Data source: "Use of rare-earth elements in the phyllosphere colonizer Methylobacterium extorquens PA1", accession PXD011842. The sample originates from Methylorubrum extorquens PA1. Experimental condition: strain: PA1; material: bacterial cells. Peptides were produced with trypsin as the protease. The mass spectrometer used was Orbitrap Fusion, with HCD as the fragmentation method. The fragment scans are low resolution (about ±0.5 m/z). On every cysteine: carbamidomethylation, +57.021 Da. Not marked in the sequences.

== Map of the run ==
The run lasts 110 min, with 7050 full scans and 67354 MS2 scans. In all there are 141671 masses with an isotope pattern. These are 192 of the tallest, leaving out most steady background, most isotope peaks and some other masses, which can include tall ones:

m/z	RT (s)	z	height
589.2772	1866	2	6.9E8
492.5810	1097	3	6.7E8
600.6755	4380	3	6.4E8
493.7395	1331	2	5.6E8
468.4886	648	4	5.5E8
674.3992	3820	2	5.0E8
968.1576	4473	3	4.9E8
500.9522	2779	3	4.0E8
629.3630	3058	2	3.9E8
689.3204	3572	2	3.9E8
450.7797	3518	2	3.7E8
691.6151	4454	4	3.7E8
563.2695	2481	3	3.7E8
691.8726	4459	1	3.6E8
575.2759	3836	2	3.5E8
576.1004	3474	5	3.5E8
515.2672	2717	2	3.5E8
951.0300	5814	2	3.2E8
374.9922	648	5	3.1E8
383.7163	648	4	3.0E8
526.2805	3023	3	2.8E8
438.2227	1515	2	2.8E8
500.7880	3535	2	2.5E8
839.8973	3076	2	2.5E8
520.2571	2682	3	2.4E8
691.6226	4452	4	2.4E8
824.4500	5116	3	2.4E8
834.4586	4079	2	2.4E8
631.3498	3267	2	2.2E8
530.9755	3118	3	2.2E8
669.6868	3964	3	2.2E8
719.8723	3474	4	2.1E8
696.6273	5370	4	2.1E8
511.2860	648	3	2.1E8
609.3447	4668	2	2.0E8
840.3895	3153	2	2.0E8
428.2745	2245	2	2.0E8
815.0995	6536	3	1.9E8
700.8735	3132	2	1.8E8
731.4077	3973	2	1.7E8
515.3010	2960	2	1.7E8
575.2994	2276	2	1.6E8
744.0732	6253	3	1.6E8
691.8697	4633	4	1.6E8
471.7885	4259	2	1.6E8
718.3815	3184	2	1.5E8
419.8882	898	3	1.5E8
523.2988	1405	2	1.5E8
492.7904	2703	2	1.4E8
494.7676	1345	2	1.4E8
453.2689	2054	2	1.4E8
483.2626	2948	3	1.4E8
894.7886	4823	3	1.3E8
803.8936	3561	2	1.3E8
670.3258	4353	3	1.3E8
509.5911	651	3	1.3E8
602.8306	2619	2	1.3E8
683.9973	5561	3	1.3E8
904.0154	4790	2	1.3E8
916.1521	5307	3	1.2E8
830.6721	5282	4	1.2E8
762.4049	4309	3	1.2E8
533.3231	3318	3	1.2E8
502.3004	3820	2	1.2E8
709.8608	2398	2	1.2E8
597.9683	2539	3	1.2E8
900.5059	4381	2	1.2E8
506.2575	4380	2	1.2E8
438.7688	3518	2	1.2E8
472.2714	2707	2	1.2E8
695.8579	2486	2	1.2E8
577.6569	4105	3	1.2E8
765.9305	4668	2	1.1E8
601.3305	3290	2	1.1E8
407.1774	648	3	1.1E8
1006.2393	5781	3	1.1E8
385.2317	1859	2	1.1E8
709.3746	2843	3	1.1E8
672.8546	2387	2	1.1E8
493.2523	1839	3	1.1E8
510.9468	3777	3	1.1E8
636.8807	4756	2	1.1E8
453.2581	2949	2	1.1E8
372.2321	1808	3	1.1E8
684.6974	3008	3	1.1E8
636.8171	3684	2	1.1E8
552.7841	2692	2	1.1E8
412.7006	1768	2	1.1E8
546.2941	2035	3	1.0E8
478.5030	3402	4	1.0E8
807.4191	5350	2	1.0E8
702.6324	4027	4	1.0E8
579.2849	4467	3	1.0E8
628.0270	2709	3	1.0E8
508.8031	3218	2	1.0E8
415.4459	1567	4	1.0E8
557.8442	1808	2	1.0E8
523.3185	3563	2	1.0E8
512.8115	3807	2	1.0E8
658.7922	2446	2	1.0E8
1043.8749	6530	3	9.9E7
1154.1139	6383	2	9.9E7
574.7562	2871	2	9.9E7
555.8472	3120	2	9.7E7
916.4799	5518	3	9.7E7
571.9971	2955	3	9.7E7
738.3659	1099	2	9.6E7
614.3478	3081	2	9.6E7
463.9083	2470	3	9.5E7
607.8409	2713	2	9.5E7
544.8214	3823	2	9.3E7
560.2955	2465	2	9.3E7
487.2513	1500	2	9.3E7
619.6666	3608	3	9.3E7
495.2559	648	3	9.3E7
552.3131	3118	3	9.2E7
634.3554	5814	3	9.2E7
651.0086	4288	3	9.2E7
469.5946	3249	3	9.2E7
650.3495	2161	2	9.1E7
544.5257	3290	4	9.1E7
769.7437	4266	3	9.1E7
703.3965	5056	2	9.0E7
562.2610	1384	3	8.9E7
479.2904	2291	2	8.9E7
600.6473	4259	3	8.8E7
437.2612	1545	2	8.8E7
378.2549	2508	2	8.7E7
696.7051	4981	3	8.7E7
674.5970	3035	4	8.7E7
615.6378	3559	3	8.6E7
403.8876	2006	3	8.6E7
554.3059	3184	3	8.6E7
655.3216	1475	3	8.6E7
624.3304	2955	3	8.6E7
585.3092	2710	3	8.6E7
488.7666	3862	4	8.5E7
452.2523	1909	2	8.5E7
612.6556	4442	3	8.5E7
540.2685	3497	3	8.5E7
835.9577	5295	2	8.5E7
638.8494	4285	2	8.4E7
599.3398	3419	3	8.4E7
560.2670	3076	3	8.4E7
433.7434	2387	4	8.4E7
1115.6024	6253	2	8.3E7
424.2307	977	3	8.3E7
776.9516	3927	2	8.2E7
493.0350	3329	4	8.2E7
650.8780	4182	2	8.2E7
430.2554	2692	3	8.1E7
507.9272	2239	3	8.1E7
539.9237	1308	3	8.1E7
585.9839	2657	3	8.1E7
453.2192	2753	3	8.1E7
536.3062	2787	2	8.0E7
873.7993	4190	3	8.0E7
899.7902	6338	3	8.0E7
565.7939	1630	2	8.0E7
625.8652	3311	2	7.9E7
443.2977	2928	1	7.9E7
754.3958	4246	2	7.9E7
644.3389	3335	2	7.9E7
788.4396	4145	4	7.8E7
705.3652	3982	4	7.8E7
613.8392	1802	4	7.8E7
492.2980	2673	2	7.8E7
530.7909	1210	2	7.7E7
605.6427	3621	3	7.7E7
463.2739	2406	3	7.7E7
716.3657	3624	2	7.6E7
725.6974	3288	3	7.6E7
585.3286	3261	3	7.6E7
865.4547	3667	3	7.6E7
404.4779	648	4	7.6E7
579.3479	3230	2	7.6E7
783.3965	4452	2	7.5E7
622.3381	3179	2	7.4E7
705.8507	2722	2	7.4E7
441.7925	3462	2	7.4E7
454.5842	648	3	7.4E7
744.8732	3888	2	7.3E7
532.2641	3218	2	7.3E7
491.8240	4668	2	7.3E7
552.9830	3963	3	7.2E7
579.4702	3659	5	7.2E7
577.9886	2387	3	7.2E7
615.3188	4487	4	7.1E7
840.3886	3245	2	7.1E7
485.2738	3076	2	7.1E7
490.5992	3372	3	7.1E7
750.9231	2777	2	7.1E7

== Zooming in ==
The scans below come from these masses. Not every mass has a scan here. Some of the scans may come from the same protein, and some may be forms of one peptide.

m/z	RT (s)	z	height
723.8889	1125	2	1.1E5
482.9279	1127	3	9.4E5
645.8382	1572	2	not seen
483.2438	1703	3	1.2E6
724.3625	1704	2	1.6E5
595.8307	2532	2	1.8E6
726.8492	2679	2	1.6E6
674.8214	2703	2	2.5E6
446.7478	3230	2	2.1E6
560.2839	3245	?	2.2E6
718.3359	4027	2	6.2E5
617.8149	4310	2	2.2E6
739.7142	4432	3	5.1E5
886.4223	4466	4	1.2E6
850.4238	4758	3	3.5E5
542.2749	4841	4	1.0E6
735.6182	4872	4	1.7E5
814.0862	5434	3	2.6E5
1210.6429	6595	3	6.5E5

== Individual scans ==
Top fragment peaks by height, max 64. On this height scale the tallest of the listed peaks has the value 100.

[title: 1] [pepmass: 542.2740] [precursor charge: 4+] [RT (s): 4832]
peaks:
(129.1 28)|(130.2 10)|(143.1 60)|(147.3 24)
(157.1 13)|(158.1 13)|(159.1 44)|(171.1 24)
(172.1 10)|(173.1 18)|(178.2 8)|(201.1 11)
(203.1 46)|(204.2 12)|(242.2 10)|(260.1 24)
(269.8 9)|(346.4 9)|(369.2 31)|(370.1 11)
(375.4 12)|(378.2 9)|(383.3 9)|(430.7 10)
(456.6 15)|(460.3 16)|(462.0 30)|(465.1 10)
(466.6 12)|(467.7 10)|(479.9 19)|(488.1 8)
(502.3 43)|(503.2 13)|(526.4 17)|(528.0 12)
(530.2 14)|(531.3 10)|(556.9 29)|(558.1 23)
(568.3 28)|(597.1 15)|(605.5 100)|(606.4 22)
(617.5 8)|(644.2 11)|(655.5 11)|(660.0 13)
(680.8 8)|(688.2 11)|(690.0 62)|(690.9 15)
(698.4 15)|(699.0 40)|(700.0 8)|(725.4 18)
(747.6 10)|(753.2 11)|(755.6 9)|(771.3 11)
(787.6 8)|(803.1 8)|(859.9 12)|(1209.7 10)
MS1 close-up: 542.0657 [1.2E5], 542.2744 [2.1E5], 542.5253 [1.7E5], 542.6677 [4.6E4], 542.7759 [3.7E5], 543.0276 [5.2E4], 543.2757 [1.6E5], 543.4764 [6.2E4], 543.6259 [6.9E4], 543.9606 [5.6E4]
Top hit: unidentified

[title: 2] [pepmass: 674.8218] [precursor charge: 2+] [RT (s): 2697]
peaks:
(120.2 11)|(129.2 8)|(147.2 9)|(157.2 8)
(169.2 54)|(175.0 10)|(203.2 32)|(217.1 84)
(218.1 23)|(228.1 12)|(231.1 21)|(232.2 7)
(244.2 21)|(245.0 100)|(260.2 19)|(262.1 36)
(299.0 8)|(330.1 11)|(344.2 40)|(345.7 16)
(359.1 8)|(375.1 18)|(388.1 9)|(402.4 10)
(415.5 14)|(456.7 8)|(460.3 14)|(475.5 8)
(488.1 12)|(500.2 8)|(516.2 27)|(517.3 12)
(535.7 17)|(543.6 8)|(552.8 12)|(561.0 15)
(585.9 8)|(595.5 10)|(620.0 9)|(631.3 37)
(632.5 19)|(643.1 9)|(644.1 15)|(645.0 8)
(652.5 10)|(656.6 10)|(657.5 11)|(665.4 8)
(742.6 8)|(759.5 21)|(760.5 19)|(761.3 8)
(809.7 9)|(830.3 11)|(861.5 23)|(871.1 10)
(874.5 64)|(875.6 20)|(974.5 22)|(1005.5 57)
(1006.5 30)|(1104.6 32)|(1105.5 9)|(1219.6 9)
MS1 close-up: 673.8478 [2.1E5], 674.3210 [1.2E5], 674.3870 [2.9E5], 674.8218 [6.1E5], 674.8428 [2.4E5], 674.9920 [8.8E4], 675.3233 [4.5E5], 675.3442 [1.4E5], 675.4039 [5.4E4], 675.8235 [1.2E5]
Top hit: LMVMDQDGANVR
Estimated probability: 99%
Peaks accounted for: 157.2 y_1-H2O, 175.0 y_1, 217.1 a_2, 245.0 b_2, 344.2 b_3, 388.1 y_3, 475.5 b_4, 516.2 y_5, 517.3 y_5 M+1, 552.8 y_10++, 631.3 y_6, 632.5 y_6 M+1, 759.5 y_7, 874.5 y_8, 875.6 y_8 M+1, 1005.5 y_9, 1006.5 y_9 M+1, 1104.6 y_10, 1105.5 y_10 M+1

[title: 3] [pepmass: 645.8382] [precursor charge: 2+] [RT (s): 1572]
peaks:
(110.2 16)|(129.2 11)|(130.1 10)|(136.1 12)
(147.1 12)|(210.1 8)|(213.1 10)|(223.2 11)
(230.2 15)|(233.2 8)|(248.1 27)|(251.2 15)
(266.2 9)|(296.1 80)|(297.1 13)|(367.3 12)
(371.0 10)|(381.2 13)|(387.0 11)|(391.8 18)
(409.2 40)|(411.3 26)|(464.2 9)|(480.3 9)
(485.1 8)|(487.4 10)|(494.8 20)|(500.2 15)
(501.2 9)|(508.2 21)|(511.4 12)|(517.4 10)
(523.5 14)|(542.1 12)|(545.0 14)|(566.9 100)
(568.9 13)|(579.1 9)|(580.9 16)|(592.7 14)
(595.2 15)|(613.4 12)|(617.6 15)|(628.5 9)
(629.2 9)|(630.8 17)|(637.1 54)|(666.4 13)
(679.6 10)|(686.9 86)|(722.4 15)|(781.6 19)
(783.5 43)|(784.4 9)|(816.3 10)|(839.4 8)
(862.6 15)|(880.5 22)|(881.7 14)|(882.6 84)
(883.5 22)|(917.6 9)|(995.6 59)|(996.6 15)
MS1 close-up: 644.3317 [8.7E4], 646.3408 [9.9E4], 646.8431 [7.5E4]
Top hit: TGHLVSDAVYTK
Estimated probability: 99%
Peaks accounted for: 110.2 imm. H, 129.2 y_1-H2O, 136.1 imm. Y, 147.1 y_1, 230.2 y_2-H2O, 248.1 y_2, 296.1 b_3, 381.2 a_4, 409.2 b_4, 411.3 y_3, 480.3 a_5, 508.2 b_5, 566.9 y_10++, 595.2 b_6 or y_11++, 637.1 parent-H2O++, 783.5 y_7, 784.4 y_7 M+1, 862.6 b_9-H2O, 880.5 b_9, 881.7 b_9 M+1, 882.6 y_8, 883.5 y_8 M+1, 995.6 y_9, 996.6 y_9 M+1

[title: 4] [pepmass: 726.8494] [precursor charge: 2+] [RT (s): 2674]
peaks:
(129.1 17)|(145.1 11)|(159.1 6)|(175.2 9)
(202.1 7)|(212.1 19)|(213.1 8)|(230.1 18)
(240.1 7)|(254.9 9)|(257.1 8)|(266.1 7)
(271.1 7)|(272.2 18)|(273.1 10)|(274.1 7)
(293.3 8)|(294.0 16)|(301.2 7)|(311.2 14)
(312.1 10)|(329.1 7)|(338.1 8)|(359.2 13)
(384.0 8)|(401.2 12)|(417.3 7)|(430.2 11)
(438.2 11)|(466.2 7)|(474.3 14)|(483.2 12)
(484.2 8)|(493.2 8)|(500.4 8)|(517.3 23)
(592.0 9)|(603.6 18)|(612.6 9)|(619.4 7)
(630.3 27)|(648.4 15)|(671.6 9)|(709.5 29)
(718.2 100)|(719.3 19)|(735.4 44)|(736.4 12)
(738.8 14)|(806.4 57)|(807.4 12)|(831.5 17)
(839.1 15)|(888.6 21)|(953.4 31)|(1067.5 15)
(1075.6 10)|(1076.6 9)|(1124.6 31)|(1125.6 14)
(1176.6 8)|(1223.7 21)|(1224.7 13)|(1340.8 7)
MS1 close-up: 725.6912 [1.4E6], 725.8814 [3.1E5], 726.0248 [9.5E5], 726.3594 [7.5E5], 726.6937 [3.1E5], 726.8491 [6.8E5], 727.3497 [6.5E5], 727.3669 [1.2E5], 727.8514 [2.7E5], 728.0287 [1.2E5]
Top hit: QTVGNFASMSASPR
Estimated probability: 99%
Peaks accounted for: 175.2 y_1, 202.1 a_2, 212.1 b_2-H2O, 230.1 b_2, 272.2 y_2, 301.2 a_3, 311.2 b_3-H2O, 329.1 b_3, 359.2 y_3, 430.2 y_4, 483.2 b_5-NH3, 517.3 y_5, 612.6 y_12++, 619.4 a_6, 630.3 b_6-NH3 or y_6-H2O, 648.4 y_6, 718.2 parent-H2O++, 735.4 y_7, 736.4 y_7 M+1, 806.4 y_8, 807.4 y_8 M+1, 953.4 y_9, 1067.5 y_10, 1124.6 y_11, 1125.6 y_11 M+1, 1223.7 y_12, 1224.7 y_12 M+1

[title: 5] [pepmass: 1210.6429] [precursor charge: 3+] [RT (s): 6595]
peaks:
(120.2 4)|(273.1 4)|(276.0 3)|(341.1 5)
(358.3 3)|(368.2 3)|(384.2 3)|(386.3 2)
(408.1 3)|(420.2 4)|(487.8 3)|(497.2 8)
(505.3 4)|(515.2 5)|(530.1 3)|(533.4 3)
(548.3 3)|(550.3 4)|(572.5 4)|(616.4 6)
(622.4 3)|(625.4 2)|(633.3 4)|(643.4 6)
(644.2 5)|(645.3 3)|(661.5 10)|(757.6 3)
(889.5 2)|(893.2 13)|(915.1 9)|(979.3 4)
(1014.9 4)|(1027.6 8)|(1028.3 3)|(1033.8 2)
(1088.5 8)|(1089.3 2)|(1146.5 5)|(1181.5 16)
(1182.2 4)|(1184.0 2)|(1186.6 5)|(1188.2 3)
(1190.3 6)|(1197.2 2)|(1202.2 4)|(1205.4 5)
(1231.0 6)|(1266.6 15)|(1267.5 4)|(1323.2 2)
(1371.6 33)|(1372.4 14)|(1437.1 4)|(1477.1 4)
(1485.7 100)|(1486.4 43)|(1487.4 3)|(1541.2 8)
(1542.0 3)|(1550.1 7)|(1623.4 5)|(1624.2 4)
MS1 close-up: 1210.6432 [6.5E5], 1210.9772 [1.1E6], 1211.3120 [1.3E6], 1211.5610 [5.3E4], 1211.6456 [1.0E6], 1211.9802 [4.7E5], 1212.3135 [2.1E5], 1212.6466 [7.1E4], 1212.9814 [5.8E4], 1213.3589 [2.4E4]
Top hit: IGSGAFQPMPIAVADFAGDASLGTLVASVITNNLRR
Estimated probability: 90%
Peaks accounted for: 120.2 imm. F, 358.3 a_5, 368.2 b_5-H2O, 386.3 b_5, 505.3 a_6, 515.2 b_6-H2O, 533.4 b_6, 572.5 y_10++, 661.5 b_7, 757.6 y_14++, 889.5 b_9, 893.2 y_17++, 979.3 y_19++, 1014.9 y_20++, 1088.5 y_21++, 1181.5 y_23++, 1231.0 y_24++, 1266.6 y_25++, 1371.6 y_27++, 1372.4 b_29++, 1437.1 y_28++, 1485.7 y_29++

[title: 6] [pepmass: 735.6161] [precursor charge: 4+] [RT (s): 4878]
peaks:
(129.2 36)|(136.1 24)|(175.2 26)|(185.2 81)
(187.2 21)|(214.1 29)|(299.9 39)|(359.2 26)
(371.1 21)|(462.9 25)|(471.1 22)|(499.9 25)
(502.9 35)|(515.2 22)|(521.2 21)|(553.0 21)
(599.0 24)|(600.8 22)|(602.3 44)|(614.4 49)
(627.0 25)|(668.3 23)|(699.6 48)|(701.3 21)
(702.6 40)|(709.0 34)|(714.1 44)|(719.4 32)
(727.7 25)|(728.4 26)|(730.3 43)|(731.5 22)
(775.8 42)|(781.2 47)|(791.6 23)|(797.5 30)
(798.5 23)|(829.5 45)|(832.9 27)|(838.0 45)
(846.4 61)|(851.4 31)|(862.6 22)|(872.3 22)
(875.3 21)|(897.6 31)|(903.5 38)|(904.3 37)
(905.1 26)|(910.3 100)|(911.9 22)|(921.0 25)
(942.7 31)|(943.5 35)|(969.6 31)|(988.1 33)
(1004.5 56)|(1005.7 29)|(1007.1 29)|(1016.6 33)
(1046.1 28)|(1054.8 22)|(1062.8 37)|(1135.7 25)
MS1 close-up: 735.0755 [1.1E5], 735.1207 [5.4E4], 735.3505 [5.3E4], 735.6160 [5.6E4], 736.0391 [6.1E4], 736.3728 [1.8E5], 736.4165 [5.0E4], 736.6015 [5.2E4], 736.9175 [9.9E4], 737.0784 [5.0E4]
Top hit: LVNTGEHFDLLVTDHLMPGMSGTDLAR
Estimated probability: 90%
Peaks accounted for: 175.2 y_1, 185.2 a_2, 359.2 y_3, 462.9 y_13+++, 502.9 y_10++, 614.4 b_6, 701.3 y_7-H2O, 719.4 y_7, 846.4 b_15++, 903.5 b_16++, 1004.5 y_10, 1005.7 y_10 M+1, 1135.7 y_11

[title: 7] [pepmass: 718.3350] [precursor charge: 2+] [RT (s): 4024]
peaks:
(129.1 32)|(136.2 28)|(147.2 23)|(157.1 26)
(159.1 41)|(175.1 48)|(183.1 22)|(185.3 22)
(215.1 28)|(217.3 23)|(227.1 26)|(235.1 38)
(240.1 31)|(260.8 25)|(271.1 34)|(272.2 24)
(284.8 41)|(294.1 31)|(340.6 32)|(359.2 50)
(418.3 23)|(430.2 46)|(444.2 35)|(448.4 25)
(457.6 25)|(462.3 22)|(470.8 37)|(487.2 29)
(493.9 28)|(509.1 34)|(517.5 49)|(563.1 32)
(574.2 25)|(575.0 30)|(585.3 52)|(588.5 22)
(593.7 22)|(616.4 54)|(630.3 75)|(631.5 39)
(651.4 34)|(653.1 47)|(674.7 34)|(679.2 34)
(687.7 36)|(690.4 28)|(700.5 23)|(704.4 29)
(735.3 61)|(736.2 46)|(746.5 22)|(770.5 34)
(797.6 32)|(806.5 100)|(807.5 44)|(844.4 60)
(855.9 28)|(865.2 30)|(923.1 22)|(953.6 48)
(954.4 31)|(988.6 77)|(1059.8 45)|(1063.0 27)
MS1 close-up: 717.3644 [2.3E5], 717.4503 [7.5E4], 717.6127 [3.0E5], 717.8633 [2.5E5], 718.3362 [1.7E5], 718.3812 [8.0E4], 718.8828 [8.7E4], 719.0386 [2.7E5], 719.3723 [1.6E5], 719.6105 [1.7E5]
Compared with scan 4, this peptide measures about 17.03 Da lighter. The peaks in common include that scan's y_1, y_3, y_4, y_7, y_8 and y_9.
Top hit: (pyro)-QTVGNFASMSASPR
Estimated probability: 99%
Peaks accounted for: 157.1 y_1-H2O, 175.1 y_1, 294.1 b_3-H2O, 359.2 y_3, 430.2 y_4, 630.3 b_6, 735.3 y_7, 806.5 y_8, 807.5 y_8 M+1, 953.6 y_9

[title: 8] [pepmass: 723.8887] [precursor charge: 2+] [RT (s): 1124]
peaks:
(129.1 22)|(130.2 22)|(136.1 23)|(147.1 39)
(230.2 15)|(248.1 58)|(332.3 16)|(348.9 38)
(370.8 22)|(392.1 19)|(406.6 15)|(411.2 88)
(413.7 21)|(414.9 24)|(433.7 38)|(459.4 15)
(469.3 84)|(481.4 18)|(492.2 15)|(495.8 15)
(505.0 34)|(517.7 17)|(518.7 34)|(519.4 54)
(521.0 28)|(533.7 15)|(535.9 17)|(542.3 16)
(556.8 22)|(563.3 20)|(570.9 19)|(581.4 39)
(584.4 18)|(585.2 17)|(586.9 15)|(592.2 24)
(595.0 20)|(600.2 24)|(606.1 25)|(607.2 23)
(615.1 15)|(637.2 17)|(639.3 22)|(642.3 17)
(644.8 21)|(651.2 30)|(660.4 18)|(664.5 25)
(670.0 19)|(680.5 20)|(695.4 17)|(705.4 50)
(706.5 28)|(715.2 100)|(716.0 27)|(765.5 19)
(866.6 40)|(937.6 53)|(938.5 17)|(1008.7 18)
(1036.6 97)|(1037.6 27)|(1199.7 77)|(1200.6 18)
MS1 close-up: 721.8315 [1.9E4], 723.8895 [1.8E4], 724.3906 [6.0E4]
Compared with scan 3, the neutral mass is about 156.10 Da heavier. Shared peaks include that scan's y_1, y_2 and y_3. Shifted by that mass: that scan's b_5 to 664.5 (b_6 here), b_9 to 1036.6 (b_10 here).
Top hit: RTGHLVSDAVYTK
Estimated probability: 99%
Peaks accounted for: 129.1 a_1 or y_1-H2O, 136.1 imm. Y, 147.1 y_1, 230.2 a_2 or y_2-H2O, 248.1 y_2, 348.9 y_6++, 411.2 y_3, 433.7 b_8++, 469.3 b_9++, 563.3 y_5-H2O, 581.4 y_5, 651.2 b_12++, 664.5 b_6, 715.2 parent-H2O++, 765.5 y_7-H2O, 866.6 b_8, 937.6 b_9, 938.5 b_9 M+1, 1036.6 b_10, 1037.6 b_10 M+1, 1199.7 b_11, 1200.6 b_11 M+1

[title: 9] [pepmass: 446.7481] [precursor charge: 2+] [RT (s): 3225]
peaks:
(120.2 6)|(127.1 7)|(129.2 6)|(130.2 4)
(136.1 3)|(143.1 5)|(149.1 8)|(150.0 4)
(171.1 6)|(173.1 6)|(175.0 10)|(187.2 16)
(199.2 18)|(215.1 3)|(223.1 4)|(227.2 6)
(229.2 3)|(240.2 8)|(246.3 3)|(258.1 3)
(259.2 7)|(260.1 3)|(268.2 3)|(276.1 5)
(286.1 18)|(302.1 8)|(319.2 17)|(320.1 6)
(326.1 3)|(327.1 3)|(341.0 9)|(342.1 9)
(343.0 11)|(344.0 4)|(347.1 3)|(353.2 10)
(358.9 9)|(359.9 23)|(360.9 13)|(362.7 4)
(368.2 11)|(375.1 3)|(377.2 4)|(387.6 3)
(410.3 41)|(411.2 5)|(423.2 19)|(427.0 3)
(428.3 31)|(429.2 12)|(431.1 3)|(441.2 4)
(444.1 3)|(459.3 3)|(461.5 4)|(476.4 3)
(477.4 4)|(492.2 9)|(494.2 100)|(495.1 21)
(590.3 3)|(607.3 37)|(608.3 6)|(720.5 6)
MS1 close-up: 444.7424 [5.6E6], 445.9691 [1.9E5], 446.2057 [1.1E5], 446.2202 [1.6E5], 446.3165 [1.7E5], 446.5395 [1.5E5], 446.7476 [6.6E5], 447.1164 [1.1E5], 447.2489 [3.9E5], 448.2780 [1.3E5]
Top hit: GDLIAFTR
Estimated probability: 99%
Peaks accounted for: 173.1 b_2, 175.0 y_1, 276.1 y_2, 286.1 b_3, 423.2 y_3, 494.2 y_4, 495.1 y_4 M+1, 590.3 y_5-NH3, 607.3 y_5, 608.3 y_5 M+1

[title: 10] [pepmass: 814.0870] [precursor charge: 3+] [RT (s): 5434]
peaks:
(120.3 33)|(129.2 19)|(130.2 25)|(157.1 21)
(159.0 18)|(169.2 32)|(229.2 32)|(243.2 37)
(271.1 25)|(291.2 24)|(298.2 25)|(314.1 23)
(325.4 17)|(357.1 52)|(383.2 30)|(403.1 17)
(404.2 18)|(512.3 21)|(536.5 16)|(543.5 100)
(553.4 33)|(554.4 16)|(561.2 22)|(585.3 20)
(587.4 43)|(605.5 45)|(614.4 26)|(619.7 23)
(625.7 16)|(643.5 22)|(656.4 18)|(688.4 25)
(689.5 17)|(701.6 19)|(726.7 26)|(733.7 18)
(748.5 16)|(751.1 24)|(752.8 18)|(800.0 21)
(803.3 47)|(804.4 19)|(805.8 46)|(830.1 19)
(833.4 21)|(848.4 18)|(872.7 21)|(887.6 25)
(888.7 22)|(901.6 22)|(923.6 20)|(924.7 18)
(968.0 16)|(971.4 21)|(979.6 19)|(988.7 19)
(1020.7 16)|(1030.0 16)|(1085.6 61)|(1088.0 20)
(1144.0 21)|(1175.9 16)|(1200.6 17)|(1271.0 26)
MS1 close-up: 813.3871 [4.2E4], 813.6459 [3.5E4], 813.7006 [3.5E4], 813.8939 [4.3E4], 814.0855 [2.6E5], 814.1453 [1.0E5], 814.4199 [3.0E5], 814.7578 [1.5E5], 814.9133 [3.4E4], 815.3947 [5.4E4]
Top hit: VEQPVPTPSFASDPTWSPLLSGK
Estimated probability: 99%
Peaks accounted for: 120.3 imm. F, 159.0 imm. W, 229.2 b_2, 291.2 y_3, 404.2 y_4, 543.5 y_10++, 553.4 b_5, 554.4 b_5 M+1, 614.4 y_6, 848.4 b_8, 887.6 y_8, 1085.6 y_10, 1200.6 y_11

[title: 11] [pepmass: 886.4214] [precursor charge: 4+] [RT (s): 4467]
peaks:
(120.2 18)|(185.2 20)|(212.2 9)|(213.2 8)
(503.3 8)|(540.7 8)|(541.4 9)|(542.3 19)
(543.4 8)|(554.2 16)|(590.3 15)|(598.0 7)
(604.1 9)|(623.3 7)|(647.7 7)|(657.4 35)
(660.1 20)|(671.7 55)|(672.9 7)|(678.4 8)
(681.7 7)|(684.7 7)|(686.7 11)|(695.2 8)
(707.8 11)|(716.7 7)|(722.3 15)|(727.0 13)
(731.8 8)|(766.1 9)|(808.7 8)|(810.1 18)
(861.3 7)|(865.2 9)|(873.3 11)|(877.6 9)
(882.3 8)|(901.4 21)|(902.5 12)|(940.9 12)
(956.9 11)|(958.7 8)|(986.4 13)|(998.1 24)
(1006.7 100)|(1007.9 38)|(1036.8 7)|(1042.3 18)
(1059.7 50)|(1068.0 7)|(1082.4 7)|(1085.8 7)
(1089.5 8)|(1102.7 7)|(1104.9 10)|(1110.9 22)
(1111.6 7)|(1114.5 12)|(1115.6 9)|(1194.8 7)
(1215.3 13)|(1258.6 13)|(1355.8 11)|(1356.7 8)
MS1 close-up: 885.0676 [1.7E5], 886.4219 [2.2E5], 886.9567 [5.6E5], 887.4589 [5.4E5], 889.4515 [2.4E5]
Top hit: VLTEGFHNESPTFAPNGQYVMFFRDPGGQGGGK isolated at M+1
Estimated probability: 60%
Also possible: VLTEGFHNESPTFAPN(deam)GQYVMFFRDPGGQGGGK (confidence 20%); VLTEGFHNESPTFAPNGQ(deam)YVMFFRDPGGQGGGK (confidence 5%)
Peaks accounted for, assuming the first: 120.2 imm. F, 185.2 a_2, 503.3 y_6, 542.3 y_7-H2O, 543.4 y_7-H2O M+1, 657.4 y_8, 671.7 y_19+++, 695.2 y_20+++, 727.0 y_14++, 766.1 b_14++, 808.7 y_15++, 810.1 y_23+++, 901.4 y_17++, 1006.7 y_19++, 1042.3 y_20++, 1110.9 y_31+++, 1114.5 b_10

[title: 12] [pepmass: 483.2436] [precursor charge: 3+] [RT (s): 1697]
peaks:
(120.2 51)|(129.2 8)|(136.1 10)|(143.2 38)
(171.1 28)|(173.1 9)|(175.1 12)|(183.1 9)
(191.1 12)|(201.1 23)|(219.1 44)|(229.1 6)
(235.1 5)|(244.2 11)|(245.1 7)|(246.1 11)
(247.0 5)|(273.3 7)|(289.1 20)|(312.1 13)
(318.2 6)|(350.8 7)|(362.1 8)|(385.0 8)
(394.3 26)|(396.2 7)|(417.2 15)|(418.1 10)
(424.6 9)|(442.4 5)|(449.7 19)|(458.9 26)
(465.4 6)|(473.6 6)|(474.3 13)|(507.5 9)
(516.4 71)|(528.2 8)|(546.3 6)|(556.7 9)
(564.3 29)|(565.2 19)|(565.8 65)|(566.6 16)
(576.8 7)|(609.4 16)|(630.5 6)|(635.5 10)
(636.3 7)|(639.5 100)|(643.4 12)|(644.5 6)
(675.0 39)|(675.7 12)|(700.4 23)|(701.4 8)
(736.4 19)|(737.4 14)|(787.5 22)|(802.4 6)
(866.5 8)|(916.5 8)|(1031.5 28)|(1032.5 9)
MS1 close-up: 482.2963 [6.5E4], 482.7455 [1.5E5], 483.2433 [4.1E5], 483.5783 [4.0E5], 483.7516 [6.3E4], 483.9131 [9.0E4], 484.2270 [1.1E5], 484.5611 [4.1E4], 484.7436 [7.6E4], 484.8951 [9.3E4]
Top hit: VAFVDESGPKENR
Estimated probability: 99%
Peaks accounted for: 120.2 imm. F, 143.2 a_2, 171.1 b_2, 175.1 y_1, 289.1 y_2, 318.2 b_3, 350.8 y_6++, 394.3 y_7++ or b_8-H2O++, 417.2 b_4, 449.7 y_8-H2O++, 458.9 y_8++, 516.4 y_9++, 528.2 y_4-H2O, 546.3 y_4, 556.7 y_10-H2O++, 565.8 y_10++, 639.5 y_11++, 643.4 y_5, 644.5 y_5 M+1, 675.0 y_12++, 700.4 y_6, 701.4 y_6 M+1, 787.5 y_7, 916.5 y_8, 1031.5 y_9, 1032.5 y_9 M+1

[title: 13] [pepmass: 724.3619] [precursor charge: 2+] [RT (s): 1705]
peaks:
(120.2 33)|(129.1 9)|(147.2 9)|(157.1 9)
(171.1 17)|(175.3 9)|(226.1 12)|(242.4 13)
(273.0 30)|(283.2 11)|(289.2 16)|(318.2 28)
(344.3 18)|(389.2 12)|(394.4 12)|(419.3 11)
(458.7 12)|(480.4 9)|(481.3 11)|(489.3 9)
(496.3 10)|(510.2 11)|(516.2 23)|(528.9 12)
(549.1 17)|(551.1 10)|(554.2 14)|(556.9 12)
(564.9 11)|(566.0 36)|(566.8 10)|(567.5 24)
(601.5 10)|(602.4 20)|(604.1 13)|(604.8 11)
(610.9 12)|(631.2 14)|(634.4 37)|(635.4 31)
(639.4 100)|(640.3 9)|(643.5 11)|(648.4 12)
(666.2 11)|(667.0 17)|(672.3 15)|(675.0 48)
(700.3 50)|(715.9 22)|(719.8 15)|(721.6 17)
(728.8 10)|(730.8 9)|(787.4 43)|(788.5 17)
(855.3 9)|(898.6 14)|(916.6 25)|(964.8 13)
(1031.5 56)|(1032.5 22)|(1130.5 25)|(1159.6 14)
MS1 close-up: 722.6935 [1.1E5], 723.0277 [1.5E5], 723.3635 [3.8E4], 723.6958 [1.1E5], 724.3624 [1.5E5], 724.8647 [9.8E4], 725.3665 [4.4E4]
The same neutral mass as scan 12, at another charge and at about the same time. The peaks in common include that scan's y_5, y_6, y_7, y_8++, y_9, y_10++, y_11++ and y_12++.
Top hit: VAFVDESGPKENR
Estimated probability: 99%
Peaks accounted for: 120.2 imm. F, 157.1 y_1-H2O, 171.1 b_2, 175.3 y_1, 289.2 y_2, 318.2 b_3, 389.2 a_4, 394.4 y_7++, 458.7 y_8++, 516.2 y_9++ or b_10++, 566.0 y_10++, 639.4 y_11++, 643.5 y_5, 675.0 y_12++, 700.3 y_6, 787.4 y_7, 788.5 y_7 M+1, 1031.5 y_9, 1032.5 y_9 M+1, 1130.5 y_10, 1159.6 b_11

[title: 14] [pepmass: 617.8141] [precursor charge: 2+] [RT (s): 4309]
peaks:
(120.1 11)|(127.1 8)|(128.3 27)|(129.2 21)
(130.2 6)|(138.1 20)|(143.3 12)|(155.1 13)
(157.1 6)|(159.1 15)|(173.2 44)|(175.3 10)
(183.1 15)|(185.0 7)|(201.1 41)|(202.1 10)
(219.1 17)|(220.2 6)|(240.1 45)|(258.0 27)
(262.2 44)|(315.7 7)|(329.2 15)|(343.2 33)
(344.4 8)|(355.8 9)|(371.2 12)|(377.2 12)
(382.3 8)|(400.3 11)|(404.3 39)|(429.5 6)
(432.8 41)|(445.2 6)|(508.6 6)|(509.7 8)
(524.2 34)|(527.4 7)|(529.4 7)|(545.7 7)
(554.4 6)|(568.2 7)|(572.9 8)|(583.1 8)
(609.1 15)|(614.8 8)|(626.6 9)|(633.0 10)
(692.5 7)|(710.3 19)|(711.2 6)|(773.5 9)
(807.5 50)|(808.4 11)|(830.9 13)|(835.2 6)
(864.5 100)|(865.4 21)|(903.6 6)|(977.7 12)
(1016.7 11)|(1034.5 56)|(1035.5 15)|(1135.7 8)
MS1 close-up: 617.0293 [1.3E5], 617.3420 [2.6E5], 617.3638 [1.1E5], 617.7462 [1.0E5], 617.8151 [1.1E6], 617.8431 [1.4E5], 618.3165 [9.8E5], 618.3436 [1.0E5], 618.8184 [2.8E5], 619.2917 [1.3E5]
Top hit: VTGLGPWFDSR
Estimated probability: 99%
Peaks accounted for: 120.1 imm. F, 157.1 y_1-H2O, 159.1 imm. W, 173.2 a_2, 175.3 y_1, 183.1 b_2-H2O, 201.1 b_2, 240.1 b_3-H2O, 258.0 b_3, 262.2 y_2, 343.2 a_4, 355.8 y_5++, 371.2 b_4, 377.2 y_3, 404.3 y_6++, 432.8 y_7++, 524.2 y_4, 568.2 y_10++, 609.1 parent-H2O++, 710.3 y_5, 711.2 y_5 M+1, 807.5 y_6, 808.4 y_6 M+1, 864.5 y_7, 865.4 y_7 M+1, 977.7 y_8, 1034.5 y_9, 1035.5 y_9 M+1, 1135.7 y_10

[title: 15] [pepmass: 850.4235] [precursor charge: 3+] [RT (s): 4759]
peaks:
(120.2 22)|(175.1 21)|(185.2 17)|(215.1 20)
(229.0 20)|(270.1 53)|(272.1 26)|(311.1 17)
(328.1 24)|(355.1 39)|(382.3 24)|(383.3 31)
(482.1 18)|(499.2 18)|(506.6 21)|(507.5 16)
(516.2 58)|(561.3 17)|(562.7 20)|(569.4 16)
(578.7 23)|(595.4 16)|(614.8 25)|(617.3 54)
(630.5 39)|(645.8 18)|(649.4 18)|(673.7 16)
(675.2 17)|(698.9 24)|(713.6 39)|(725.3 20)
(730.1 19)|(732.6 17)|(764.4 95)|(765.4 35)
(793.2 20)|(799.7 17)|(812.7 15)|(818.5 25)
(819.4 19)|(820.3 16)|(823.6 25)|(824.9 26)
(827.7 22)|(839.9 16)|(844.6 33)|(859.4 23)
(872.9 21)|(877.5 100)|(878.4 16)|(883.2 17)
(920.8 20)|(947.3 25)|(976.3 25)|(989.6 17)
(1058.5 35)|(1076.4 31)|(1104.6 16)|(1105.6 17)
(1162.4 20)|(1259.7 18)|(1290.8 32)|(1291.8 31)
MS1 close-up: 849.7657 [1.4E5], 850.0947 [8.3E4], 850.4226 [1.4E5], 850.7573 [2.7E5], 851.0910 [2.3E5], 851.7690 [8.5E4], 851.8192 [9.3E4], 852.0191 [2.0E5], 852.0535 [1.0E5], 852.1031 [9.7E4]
Top hit: LTGFTER(cit)DAIGQPGDILFTPEDR
Estimated probability: 45%
Also possible: LTGFTERDAIGQ(deam)PGDILFTPEDR (confidence 40%)
The doubt is over which residue is modified.
Peaks accounted for, assuming the first: 120.2 imm. F, 175.1 y_1, 215.1 b_2, 272.1 b_3, 499.2 y_4-NH3, 516.2 y_4, 617.3 y_5, 630.5 y_11++, 645.8 b_12++, 649.4 b_6, 764.4 y_6, 765.4 y_6 M+1, 844.6 parent-H2O+++, 877.5 y_7, 878.4 y_7 M+1, 1105.6 y_9 or b_10, 1259.7 y_11, 1290.8 b_12, 1291.8 b_12 M+1

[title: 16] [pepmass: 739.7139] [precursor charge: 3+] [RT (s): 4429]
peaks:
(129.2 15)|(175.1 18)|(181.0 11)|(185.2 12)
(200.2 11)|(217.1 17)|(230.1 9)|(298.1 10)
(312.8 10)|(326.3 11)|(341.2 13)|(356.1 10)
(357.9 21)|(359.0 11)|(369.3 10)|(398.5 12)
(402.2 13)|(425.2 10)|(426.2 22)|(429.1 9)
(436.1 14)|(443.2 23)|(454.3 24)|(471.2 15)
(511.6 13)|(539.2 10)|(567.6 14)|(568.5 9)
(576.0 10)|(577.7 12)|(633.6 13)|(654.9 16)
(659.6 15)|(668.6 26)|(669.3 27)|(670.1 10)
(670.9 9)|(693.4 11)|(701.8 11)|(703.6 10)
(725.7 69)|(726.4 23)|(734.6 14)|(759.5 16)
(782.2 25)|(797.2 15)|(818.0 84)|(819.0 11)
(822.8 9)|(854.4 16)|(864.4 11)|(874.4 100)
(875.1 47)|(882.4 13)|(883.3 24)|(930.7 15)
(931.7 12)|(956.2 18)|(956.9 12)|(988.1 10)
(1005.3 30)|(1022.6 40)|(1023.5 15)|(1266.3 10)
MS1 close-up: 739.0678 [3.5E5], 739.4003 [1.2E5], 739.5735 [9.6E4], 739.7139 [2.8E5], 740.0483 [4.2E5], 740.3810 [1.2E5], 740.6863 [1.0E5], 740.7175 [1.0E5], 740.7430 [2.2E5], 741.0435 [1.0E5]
Top hit: AGDNILALLADQPEHQEQVR
Estimated probability: 99%
Peaks accounted for: 129.2 b_2, 175.1 y_1, 402.2 y_3, 471.2 b_5, 576.0 y_9++, 633.6 y_10++, 669.3 y_11++, 725.7 y_12++, 782.2 y_13++, 864.4 b_9-NH3, 874.4 y_15++, 930.7 y_16++, 1022.6 y_8, 1023.5 y_8 M+1

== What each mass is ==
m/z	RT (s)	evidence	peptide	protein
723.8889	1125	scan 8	RTGHLVSDAVYTK	tolB
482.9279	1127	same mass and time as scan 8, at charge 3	RTGHLVSDAVYTK	tolB
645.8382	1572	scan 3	TGHLVSDAVYTK	tolB
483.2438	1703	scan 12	VAFVDESGPKENR	tolB
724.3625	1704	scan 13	VAFVDESGPKENR	tolB
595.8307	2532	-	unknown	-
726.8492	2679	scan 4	QTVGNFASMSASPR	tolB
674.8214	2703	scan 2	LMVMDQDGANVR	tolB
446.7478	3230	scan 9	GDLIAFTR	tolB
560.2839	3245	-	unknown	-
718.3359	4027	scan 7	(pyro)-QTVGNFASMSASPR	tolB
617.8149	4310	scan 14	VTGLGPWFDSR	tolB
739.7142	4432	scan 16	AGDNILALLADQPEHQEQVR	histidine kinase (B7KSP4)
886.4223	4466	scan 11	VLTEGFHNESPTFAPNGQYVMFFRDPGGQGGGK isolated at M+1 (modification uncertain)	tolB
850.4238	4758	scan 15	LTGFTER(cit)DAIGQPGDILFTPEDR (site uncertain)	histidine kinase (B7KSP4)
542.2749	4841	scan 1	unknown	-
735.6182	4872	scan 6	LVNTGEHFDLLVTDHLMPGMSGTDLAR	histidine kinase (B7KSP4)
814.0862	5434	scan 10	VEQPVPTPSFASDPTWSPLLSGK	tolB
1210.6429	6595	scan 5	IGSGAFQPMPIAVADFAGDASLGTLVASVITNNLRR	tolB

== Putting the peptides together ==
- Scans 2, 3, 4, 5, 7, 8, 9, 10, 11, 12, 13 and 14: 10 peptides of Tol-Pal system protein TolB (tolB, A0AAX3WHL1, Methylorubrum extorquens). These scans cover residues 40-75, 152-188, 192-203, 249-262, 355-362, 382-414 and 424-446 of its 446 residues.
- Scans 6, 15 and 16: 3 peptides of histidine kinase (Mchl_1530, B7KSP4, Methylorubrum extorquens). These scans cover residues 215-237, 706-725 and 1088-1114 of its 1164 residues.